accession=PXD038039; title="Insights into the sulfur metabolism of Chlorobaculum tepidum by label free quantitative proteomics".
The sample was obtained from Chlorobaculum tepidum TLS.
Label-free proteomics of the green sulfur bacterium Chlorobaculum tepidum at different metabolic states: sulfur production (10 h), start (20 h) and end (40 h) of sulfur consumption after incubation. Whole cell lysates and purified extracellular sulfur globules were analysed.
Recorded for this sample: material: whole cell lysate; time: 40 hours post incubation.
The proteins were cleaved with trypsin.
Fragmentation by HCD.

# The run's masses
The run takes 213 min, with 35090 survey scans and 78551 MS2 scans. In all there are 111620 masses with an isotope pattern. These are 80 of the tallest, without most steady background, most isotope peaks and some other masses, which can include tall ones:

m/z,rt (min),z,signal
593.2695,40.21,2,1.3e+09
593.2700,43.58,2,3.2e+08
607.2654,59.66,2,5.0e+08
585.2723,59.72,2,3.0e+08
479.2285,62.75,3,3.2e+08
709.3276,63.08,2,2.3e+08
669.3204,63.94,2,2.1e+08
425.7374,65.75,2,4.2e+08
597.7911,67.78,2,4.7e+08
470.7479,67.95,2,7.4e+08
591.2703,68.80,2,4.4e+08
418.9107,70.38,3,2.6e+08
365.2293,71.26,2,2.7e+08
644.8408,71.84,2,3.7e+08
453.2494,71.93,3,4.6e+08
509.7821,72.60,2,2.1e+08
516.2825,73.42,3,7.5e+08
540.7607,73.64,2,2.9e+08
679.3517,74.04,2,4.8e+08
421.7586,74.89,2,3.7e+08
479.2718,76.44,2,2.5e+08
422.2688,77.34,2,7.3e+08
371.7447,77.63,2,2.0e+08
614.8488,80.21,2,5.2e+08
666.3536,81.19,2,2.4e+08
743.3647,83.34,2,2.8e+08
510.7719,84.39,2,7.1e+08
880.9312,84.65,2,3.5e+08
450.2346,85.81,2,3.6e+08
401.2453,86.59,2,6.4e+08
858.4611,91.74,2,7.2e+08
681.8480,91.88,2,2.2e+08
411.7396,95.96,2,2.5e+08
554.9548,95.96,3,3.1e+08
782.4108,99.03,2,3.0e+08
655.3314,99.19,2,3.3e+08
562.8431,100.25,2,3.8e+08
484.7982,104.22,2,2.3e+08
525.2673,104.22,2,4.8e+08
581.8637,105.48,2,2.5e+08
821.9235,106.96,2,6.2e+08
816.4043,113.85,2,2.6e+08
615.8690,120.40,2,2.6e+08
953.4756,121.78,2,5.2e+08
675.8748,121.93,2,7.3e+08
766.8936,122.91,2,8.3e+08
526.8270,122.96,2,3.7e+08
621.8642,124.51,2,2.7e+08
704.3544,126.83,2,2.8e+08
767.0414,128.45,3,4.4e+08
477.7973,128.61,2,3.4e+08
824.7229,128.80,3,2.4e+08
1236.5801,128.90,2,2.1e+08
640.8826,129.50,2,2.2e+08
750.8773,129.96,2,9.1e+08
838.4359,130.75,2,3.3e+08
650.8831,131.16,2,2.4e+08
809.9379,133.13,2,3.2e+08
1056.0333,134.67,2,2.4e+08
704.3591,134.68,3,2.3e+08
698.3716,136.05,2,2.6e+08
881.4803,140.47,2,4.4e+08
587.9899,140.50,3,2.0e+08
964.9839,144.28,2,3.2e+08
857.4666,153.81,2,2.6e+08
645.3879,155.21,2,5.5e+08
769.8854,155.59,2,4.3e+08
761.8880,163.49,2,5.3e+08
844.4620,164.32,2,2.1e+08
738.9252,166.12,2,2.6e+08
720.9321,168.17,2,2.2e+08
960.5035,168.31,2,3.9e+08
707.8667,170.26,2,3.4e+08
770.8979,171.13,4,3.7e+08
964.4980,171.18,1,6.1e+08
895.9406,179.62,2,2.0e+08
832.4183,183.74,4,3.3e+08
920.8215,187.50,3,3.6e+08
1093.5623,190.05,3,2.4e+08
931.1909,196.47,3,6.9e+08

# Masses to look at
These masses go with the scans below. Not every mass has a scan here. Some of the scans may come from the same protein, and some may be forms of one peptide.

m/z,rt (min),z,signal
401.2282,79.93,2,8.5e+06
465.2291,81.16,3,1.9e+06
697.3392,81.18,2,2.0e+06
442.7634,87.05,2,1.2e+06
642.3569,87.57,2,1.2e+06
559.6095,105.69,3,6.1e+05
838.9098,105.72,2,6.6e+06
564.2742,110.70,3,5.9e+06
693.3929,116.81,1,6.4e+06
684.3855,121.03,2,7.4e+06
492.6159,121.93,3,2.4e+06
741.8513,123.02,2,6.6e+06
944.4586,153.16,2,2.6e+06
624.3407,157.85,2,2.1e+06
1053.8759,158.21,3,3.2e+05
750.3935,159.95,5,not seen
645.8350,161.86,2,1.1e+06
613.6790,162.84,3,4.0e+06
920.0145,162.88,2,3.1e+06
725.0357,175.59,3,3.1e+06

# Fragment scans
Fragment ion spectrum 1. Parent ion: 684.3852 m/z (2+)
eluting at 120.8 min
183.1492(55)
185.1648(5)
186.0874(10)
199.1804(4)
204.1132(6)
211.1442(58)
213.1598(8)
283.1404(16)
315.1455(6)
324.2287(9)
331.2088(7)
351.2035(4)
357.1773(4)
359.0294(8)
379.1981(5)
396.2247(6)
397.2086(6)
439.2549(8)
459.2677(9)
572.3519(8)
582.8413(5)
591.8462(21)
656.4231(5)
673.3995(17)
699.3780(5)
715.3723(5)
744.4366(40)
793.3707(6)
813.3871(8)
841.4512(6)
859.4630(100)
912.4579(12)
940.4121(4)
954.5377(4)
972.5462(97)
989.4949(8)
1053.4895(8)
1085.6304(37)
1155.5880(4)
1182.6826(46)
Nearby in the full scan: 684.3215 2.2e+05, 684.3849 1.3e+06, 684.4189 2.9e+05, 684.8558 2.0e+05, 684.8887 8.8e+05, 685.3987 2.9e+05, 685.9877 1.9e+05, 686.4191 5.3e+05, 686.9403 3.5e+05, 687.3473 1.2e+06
Likeliest peptide: NAPLIDATLQGVR [99%]
Peaks accounted for:
internal PL-CO	183.1492
b2	186.0874
internal PL	211.1442
b3	283.1404
internal PLI	324.2287
y3	331.2088
b4-NH3	379.1981
b4	396.2247
internal PLID	439.2549
y4	459.2677
y5	572.3519
y11-H2O++	582.8413
y11++	591.8462
y6	673.3995
y7	744.4366
y8-H2O	841.4512
y8	859.4630
y9-H2O	954.5377
y9	972.5462
y10	1085.6304
y11	1182.6826

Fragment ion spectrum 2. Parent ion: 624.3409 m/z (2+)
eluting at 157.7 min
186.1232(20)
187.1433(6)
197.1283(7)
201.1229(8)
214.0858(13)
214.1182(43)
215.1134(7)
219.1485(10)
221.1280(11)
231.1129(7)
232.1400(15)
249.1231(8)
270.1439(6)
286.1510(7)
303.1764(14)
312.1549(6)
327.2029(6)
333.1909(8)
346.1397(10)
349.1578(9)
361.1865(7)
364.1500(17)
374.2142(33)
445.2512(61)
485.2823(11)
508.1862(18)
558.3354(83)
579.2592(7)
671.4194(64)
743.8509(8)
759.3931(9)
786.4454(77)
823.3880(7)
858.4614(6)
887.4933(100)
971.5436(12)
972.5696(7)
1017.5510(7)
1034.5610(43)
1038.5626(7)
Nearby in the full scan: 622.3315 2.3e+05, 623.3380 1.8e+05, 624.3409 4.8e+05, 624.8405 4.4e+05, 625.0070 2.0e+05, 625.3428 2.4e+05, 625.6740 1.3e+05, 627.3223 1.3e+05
Likeliest peptide: EAYVNLALAQR [95%]
Peaks accounted for:
y2-NH3	286.1510
y2	303.1764
internal VNL	327.2029
b3-H2O	346.1397
b3	364.1500
y3	374.2142
y5	558.3354
y6	671.4194

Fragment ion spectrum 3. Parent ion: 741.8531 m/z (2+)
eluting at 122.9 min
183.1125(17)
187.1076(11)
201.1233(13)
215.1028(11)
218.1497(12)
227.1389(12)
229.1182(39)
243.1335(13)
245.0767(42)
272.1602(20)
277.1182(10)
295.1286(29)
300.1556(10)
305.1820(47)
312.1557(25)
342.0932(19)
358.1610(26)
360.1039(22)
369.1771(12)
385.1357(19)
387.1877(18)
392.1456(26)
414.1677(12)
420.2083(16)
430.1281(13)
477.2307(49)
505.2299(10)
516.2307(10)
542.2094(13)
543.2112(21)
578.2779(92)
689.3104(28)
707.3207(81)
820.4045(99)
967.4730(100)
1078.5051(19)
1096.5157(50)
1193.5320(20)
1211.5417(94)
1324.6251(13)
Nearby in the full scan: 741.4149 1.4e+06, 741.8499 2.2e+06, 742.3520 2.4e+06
Likeliest peptide: SALDEFLETGDSAK [99%]
Peaks accounted for:
y2-NH3	201.1233
y2	218.1497
internal LD	229.1182
internal LE	243.1335
internal DE	245.0767
b3	272.1602
internal EF	277.1182
internal ALD	300.1556
y3	305.1820
internal LDE	358.1610
b4-H2O	369.1771
b4	387.1877
internal DEF	392.1456
y4	420.2083
y5	477.2307
internal LDEF	505.2299
b5	516.2307
y6	578.2779
y7-H2O	689.3104
y7	707.3207
y8	820.4045
y9	967.4730
y10-H2O	1078.5051
y10	1096.5157
y11-H2O	1193.5320
y11	1211.5417
y12	1324.6251

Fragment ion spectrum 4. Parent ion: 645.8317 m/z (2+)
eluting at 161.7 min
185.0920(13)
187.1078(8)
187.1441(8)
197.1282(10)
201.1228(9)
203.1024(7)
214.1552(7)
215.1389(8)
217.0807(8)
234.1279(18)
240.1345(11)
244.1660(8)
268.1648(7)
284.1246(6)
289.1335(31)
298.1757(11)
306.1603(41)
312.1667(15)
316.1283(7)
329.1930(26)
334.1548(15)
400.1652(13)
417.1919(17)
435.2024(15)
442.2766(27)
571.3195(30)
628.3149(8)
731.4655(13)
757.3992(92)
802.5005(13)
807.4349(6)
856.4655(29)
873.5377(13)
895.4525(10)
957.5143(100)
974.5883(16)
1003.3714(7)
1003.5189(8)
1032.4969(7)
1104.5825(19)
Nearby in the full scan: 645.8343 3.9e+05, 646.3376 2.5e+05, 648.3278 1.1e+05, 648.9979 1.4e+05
Likeliest peptide: WFTVWELPGR [90%]
Peaks accounted for:
internal TV	201.1228
internal LPG	268.1648
a2	306.1603
y3-NH3	312.1667
internal WE	316.1283
y3	329.1930
b2	334.1548
b3-H2O	417.1919
b3	435.2024
y4	442.2766
y5	571.3195
y6	757.3992
y7	856.4655
y8	957.5143
y9	1104.5825

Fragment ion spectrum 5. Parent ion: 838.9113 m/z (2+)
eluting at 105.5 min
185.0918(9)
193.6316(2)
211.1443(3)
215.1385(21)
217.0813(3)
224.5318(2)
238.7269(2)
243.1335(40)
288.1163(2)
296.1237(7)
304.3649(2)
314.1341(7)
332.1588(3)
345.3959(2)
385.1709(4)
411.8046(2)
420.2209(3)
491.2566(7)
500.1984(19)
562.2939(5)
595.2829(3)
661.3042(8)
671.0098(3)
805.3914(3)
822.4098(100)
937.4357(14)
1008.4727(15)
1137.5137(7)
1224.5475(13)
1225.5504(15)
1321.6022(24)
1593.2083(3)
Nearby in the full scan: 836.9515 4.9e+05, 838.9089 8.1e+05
Likeliest peptide: LELPSEADPYAAASSR [99%]
Peaks accounted for:
internal PS	185.0918
internal LP	211.1443
a2	215.1385
internal SE	217.0813
b2	243.1335
internal SEA	288.1163
internal PSE-H2O	296.1237
internal PSE	314.1341
y3-NH3	332.1588
internal PSEA	385.1709
y4	420.2209
y5	491.2566
internal PSEAD	500.1984
y6	562.2939
y13++	661.3042
y8	822.4098
y9	937.4357
y10	1008.4727
y11	1137.5137
y12	1224.5475
y12 isotope	1225.5504
y13	1321.6022

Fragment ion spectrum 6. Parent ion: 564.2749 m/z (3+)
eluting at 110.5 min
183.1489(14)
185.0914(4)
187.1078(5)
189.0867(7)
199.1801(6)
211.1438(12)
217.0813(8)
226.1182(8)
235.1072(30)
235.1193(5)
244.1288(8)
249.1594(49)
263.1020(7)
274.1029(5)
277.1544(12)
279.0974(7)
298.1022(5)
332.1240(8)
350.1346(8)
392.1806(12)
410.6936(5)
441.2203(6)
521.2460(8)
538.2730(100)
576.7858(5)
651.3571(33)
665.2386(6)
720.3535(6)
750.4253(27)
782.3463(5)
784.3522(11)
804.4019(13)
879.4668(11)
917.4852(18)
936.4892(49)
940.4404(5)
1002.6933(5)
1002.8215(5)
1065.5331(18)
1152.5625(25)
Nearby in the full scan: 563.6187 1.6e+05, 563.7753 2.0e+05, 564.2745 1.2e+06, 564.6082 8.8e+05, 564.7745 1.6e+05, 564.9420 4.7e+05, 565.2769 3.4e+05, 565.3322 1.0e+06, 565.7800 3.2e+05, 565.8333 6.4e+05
Likeliest peptide: LYDFSEGEVLPHER [99%]
Peaks accounted for:
internal LP-CO	183.1489
internal SE-CO	189.0867
internal LP	211.1438
internal SE	217.0813
internal FS	235.1072
internal PH	235.1193
a2	249.1594
internal DF	263.1020
internal SEG	274.1029
b2	277.1544
internal YD	279.0974
internal DFS-H2O	332.1240
internal DFS	350.1346
b3	392.1806
y3	441.2203
y4	538.2730
y10++	576.7858
y5	651.3571
y6	750.4253
y7	879.4668
y8	936.4892
y9	1065.5331
y10	1152.5625

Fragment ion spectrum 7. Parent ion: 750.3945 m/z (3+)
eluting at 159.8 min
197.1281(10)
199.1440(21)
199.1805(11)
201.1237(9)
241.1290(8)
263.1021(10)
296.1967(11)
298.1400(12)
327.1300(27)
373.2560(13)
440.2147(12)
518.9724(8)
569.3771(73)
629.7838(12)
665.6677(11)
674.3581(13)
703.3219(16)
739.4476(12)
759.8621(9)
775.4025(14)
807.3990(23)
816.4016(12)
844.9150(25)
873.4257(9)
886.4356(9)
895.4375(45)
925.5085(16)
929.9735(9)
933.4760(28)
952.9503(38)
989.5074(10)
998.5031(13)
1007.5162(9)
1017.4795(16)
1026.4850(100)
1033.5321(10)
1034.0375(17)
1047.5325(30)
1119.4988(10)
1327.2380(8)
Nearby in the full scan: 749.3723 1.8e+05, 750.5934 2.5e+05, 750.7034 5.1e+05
Likeliest peptide: not identified

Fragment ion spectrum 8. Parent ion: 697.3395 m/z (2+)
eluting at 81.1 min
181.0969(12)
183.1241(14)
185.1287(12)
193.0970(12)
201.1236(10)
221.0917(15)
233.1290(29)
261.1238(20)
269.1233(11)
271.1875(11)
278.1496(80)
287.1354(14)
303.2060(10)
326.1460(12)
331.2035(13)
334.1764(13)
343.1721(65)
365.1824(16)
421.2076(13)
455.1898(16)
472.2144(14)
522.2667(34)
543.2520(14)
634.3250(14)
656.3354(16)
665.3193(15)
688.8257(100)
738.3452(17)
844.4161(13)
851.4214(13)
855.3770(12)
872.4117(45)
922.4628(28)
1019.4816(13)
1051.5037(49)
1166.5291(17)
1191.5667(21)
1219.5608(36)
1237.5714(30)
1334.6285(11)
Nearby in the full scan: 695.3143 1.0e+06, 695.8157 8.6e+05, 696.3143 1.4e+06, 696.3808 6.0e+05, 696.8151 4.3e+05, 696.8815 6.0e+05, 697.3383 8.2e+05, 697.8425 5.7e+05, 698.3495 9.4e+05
Likeliest peptide: RADEAISEFAER [99%]
Peaks accounted for:
internal AI	185.1287
internal IS	201.1236
y2-NH3	287.1354
b3-NH3	326.1460
b3	343.1721
b4-NH3	455.1898
b4	472.2144
y4	522.2667
b5	543.2520
b6	656.3354
p-NH3++	688.8257
y6	738.3452
a8	844.4161
y7	851.4214
b8-NH3	855.3770
b8	872.4117
y8	922.4628
b9	1019.4816
y9	1051.5037
y10	1166.5291
a11	1191.5667
b11	1219.5608
y11	1237.5714

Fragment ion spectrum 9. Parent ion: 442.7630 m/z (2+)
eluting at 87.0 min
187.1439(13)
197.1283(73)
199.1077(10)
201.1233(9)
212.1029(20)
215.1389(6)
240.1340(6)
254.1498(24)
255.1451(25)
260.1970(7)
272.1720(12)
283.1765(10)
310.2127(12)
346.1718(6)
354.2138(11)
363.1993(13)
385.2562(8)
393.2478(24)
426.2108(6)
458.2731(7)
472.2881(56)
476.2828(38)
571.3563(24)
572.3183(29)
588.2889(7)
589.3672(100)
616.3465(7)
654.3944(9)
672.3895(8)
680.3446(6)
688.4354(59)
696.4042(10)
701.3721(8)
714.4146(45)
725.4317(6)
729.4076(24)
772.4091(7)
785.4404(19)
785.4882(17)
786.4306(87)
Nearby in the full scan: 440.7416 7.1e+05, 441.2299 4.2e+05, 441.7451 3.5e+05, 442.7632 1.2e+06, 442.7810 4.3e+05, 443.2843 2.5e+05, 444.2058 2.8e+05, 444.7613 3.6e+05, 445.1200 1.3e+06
Likeliest peptide: no confident match
A peptide near this m/z would explain some peaks: VPVILTSR, 2+, precursor 442.78. Ions: b2 197.1283, y3 363.1993, y4 476.2828, y5 589.3672, y6 688.4354, y7 785.4882

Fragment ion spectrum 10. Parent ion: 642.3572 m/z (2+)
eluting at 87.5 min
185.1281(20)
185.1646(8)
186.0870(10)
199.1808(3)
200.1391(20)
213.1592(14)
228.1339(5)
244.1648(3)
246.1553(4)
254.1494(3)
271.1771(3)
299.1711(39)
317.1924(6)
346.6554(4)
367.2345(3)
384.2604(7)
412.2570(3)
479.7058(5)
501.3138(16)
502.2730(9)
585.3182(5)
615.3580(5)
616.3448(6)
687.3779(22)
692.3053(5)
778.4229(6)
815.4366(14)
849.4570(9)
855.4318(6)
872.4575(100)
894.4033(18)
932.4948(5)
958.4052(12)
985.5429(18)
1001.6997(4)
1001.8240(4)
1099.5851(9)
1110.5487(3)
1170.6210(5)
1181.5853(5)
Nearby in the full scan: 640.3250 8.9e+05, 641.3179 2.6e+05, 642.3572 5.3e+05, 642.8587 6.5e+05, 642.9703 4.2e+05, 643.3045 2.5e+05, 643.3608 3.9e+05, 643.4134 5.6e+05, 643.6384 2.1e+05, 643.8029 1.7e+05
Likeliest peptide: IANIGQADALAAR [99%]
Peaks accounted for:
b2	185.1281
internal AN	186.0870
internal NI-CO	200.1391
internal NI	228.1339
y2	246.1553
a3	271.1771
b3	299.1711
y3	317.1924
a4	384.2604
b4	412.2570
y5	501.3138
y6	616.3448
y7	687.3779
y8	815.4366
y9-NH3	855.4318
y9	872.4575
y10	985.5429
y11	1099.5851
y12	1170.6210

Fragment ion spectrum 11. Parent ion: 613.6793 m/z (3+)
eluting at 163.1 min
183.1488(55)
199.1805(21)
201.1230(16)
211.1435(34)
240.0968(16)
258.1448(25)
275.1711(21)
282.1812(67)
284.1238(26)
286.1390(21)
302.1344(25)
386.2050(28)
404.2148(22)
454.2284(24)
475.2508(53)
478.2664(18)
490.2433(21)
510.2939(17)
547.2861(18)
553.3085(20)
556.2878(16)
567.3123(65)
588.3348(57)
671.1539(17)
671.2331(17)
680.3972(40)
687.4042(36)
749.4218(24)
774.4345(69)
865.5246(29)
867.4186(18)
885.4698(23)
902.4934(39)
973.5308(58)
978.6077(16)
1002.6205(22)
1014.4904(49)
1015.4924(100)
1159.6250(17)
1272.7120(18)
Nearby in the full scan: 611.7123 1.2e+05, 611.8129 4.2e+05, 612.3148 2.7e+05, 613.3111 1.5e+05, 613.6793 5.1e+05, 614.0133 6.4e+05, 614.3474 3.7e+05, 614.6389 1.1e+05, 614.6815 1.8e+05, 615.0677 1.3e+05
Likeliest peptide: VADPALISVAQSVLAEQK [99%]
Peaks accounted for:
internal IS	201.1230
a3	258.1448
y2	275.1711
internal PAL	282.1812
internal ADP	284.1238
b3	286.1390
y3-H2O	386.2050
y3	404.2148
b5	454.2284
y4	475.2508
y9-H2O++	478.2664
b6	567.3123
y5	588.3348
b7	680.3972
y6	687.4042
b8-H2O	749.4218
y7	774.4345
y8-NH3	885.4698
y8	902.4934
y9	973.5308
y11	1159.6250
y12	1272.7120

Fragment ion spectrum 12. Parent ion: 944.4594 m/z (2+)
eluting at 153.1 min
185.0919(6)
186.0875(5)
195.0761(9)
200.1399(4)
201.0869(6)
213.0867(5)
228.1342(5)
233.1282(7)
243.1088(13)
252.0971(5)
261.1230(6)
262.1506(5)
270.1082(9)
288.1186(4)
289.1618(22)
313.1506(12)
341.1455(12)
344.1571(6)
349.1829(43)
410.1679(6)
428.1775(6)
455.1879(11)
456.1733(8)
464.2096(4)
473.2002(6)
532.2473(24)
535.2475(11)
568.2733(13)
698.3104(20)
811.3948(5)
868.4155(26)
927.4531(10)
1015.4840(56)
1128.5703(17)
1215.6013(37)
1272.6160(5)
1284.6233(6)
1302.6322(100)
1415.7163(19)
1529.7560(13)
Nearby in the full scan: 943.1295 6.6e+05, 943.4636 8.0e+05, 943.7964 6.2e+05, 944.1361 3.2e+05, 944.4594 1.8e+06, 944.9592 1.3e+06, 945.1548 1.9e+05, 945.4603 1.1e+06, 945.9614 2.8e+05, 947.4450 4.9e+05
Likeliest peptide: ETGANISSIFGLYADSSR [99%]
Peaks accounted for:
internal AN	186.0875
internal NI-CO	200.1399
b2-H2O	213.0867
internal NI	228.1342
internal GAN	243.1088
y2	262.1506
b3-H2O	270.1082
b3	288.1186
b4-H2O	341.1455
internal TGAN	344.1571
y3	349.1829
b5-H2O	455.1879
b5-NH3	456.1733
y4	464.2096
b5	473.2002
y5	535.2475
b6-H2O	568.2733
y6	698.3104
y7	811.3948
y8	868.4155
y9	1015.4840
y10	1128.5703
y11	1215.6013
y12-H2O	1284.6233
y12	1302.6322
y13	1415.7163
y14	1529.7560

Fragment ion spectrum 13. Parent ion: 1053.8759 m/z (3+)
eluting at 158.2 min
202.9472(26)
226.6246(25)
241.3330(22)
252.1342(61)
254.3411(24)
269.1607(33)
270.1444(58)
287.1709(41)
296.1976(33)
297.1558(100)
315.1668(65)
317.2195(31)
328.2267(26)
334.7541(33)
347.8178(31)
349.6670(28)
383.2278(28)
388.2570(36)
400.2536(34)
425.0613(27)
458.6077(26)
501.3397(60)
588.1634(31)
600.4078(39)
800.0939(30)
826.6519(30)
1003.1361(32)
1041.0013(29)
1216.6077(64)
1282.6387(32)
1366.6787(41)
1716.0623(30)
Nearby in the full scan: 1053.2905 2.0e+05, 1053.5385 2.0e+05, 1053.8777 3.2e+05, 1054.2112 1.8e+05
Likeliest peptide: not identified
A peptide near this m/z would explain some peaks: LGGSLPATLYAQYAHNTALNSDNNAVLAGLK, 3+, precursor 1053.21. Ions: b4 315.1668, y3 317.2195, y4 388.2570, y5 501.3397, y6 600.4078

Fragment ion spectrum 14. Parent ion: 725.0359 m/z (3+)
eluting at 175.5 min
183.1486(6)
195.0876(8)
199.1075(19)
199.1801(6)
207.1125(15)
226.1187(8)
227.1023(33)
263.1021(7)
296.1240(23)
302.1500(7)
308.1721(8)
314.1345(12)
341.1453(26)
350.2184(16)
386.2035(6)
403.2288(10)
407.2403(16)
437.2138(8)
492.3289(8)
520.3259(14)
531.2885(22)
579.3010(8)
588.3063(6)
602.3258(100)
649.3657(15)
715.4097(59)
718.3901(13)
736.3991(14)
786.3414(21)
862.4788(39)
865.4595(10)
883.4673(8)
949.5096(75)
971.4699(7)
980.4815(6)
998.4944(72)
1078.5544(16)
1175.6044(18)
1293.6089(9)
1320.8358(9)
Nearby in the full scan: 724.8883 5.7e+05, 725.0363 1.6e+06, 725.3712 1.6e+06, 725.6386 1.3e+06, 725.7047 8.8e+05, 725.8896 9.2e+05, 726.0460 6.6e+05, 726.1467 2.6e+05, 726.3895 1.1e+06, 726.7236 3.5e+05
Likeliest peptide: LVHGIESFDPESFIAQLDR [99%]
Peaks accounted for:
internal HG	195.0876
internal PE-CO	199.1075
internal PE	227.1023
internal FD	263.1021
internal PES-H2O	296.1240
internal HGI	308.1721
internal PES	314.1345
b3	350.2184
y3-NH3	386.2035
y3	403.2288
b4	407.2403
internal HGIE	437.2138
a5	492.3289
b5	520.3259
y4	531.2885
y10-H2O++	579.3010
y10++	588.3063
y5	602.3258
b6	649.3657
y6	715.4097
b7-H2O	718.3901
b7	736.3991
y7	862.4788
b8-H2O	865.4595
b8	883.4673
y8	949.5096
b9-H2O	980.4815
b9	998.4944
y9	1078.5544
y10	1175.6044
b12-H2O	1293.6089

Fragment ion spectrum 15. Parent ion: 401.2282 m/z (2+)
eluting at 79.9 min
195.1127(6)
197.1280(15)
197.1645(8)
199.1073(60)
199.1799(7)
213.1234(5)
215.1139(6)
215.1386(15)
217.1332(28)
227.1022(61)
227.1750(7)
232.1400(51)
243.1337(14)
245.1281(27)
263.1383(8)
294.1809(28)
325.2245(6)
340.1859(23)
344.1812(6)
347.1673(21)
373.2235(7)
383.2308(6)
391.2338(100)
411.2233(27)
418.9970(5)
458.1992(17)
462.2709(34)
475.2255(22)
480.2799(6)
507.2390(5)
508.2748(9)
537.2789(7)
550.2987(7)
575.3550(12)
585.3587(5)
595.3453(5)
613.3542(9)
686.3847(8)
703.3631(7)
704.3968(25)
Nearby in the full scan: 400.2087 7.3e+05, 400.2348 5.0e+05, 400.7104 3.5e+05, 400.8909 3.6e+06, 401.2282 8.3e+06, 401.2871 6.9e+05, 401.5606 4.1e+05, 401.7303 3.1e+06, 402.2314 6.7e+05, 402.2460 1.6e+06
Likeliest peptide: PEIAPFK [99%]
Peaks accounted for:
a2	199.1073
internal EI-CO	215.1386
internal PF-CO	217.1332
b2	227.1022
internal EI	243.1337
internal PF	245.1281
y2	294.1809
b3	340.1859
y3-H2O	373.2235
a4	383.2308
y3	391.2338
b4	411.2233
y4	462.2709
a5	480.2799
b5	508.2748
y5	575.3550
y6-H2O	686.3847
y6	704.3968

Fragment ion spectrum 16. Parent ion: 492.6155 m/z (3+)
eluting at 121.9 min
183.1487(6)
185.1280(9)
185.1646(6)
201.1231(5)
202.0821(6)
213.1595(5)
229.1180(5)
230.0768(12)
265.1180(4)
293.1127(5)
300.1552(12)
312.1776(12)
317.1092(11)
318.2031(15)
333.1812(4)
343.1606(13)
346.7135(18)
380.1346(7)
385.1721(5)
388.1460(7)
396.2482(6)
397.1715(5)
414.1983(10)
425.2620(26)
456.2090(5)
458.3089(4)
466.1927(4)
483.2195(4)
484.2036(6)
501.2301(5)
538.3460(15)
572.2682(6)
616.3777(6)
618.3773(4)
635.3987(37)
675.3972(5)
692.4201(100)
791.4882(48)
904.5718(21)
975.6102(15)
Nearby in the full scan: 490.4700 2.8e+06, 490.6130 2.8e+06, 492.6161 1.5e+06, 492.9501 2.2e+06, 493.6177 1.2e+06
Likeliest peptide: ASNDLALVGPIIHR [99%]
Peaks accounted for:
internal LA	185.1280
internal LV-CO	185.1646
internal DL-CO	201.1231
internal SN	202.0821
internal LV	213.1595
internal DL	229.1180
internal ND	230.0768
internal DLA	300.1552
y2	312.1776
internal SND	317.1092
y5++	318.2031
internal NDL	343.1606
y6++	346.7135
b4	388.1460
y7++	396.2482
internal NDLA	414.1983
y3	425.2620
b5-H2O	483.2195
b5-NH3	484.2036
b5	501.2301
y4	538.3460
b6	572.2682
y5-NH3	618.3773
y5	635.3987
y6-NH3	675.3972
y6	692.4201
y7	791.4882
y8	904.5718
y9	975.6102

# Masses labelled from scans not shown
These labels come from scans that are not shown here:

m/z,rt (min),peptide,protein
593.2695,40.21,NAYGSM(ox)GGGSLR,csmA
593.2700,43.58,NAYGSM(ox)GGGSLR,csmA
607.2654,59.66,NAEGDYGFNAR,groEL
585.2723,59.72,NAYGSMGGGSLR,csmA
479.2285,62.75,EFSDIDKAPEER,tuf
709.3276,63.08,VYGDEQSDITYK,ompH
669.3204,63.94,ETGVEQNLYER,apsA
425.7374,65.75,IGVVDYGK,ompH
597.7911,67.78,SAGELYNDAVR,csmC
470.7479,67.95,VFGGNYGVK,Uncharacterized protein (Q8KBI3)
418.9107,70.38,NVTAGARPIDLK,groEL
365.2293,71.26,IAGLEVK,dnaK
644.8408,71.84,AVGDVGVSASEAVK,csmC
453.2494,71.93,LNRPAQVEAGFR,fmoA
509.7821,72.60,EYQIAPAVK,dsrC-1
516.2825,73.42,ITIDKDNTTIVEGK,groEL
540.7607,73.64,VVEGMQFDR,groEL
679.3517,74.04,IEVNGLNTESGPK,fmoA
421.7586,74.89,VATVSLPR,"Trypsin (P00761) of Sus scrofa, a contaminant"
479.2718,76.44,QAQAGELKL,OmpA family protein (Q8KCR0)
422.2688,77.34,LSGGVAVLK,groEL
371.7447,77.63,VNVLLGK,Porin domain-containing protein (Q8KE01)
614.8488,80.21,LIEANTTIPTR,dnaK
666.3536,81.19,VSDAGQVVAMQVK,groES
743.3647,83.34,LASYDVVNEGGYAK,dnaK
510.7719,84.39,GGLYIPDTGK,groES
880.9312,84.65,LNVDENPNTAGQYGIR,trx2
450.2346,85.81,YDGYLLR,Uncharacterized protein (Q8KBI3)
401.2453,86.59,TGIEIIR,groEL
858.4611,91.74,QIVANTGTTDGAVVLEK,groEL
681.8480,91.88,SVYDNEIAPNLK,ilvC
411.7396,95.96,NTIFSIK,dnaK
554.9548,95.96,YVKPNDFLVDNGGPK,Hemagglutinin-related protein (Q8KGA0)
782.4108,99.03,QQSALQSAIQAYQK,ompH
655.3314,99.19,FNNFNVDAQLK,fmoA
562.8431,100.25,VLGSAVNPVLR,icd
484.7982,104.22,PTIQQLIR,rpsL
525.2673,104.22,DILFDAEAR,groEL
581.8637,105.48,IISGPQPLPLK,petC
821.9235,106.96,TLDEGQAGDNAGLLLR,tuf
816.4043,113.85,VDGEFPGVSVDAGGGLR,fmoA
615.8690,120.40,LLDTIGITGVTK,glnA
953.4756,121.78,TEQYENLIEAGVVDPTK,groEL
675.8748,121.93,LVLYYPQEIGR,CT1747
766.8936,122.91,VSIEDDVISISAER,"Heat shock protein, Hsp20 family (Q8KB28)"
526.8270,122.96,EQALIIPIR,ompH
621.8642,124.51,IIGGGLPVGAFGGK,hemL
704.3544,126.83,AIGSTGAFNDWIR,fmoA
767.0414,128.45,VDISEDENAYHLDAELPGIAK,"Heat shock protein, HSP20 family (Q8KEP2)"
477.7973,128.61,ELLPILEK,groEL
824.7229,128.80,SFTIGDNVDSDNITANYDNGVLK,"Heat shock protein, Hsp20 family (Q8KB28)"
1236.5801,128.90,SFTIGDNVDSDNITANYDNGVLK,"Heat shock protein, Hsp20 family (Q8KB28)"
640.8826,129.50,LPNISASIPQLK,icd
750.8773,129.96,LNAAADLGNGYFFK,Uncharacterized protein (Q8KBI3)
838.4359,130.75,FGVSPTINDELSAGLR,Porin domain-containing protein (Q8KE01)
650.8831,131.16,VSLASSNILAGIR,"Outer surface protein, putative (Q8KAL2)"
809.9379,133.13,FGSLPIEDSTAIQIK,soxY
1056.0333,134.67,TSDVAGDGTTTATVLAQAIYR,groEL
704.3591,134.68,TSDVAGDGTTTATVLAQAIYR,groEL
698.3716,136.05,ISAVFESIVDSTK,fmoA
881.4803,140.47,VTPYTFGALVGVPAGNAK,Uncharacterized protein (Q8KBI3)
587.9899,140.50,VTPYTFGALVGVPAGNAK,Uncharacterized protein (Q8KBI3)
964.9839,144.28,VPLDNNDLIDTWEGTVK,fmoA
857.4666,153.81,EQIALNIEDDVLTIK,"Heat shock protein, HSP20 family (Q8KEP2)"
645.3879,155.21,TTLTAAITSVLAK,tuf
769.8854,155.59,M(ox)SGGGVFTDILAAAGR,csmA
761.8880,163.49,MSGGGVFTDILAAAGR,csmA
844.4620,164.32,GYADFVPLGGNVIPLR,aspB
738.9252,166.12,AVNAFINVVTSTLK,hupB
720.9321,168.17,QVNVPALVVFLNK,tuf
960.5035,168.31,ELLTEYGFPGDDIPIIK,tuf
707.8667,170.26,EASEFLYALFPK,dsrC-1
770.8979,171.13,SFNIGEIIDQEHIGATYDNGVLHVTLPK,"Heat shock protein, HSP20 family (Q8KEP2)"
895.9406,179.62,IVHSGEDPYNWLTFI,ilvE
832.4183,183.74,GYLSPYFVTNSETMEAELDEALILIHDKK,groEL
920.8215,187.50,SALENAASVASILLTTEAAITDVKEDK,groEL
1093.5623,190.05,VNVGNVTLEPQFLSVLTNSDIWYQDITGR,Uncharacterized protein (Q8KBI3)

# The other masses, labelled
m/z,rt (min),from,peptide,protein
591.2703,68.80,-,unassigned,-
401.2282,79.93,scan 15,PEIAPFK,DUF1015 domain-containing protein (Q8KG31)
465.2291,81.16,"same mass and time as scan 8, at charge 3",RADEAISEFAER,DUF1015 domain-containing protein (Q8KG31)
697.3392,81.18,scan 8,RADEAISEFAER,DUF1015 domain-containing protein (Q8KG31)
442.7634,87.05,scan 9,unassigned,-
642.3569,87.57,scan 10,IANIGQADALAAR,lolC
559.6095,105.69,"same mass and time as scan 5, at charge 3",LELPSEADPYAAASSR,DUF1015 domain-containing protein (Q8KG31)
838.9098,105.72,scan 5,LELPSEADPYAAASSR,DUF1015 domain-containing protein (Q8KG31)
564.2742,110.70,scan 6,LYDFSEGEVLPHER,DUF1015 domain-containing protein (Q8KG31)
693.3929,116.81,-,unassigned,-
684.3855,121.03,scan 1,NAPLIDATLQGVR,DUF1015 domain-containing protein (Q8KG31)
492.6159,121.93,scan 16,ASNDLALVGPIIHR,NLP/P60 family protein (Q8KG71)
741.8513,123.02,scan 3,SALDEFLETGDSAK,DUF1015 domain-containing protein (Q8KG31)
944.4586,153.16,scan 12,ETGANISSIFGLYADSSR,DUF1015 domain-containing protein (Q8KG31)
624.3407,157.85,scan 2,EAYVNLALAQR,lolC
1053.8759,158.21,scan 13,unassigned,-
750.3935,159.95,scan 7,unassigned,-
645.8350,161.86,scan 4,WFTVWELPGR,DUF1015 domain-containing protein (Q8KG31)
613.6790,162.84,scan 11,VADPALISVAQSVLAEQK,DUF1015 domain-containing protein (Q8KG31)
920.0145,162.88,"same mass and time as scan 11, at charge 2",VADPALISVAQSVLAEQK,DUF1015 domain-containing protein (Q8KG31)
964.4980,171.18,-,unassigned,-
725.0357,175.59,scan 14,LVHGIESFDPESFIAQLDR,DUF1015 domain-containing protein (Q8KG31)
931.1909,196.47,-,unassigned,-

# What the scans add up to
- Scans 1, 3, 4, 5, 6, 8, 11, 12, 14 and 15: 10 peptides of DUF1015 domain-containing protein (CT0137, Q8KG31). These scans cover residues 2-8, 50-65, 109-122, 137-179, 185-202 and 258-300 of its 427 residues.
- Scans 2 and 10: 2 peptides of Lipoprotein releasing system (lolC, Q8KC24). These scans cover residues 219-229 and 245-257 of its 423 residues.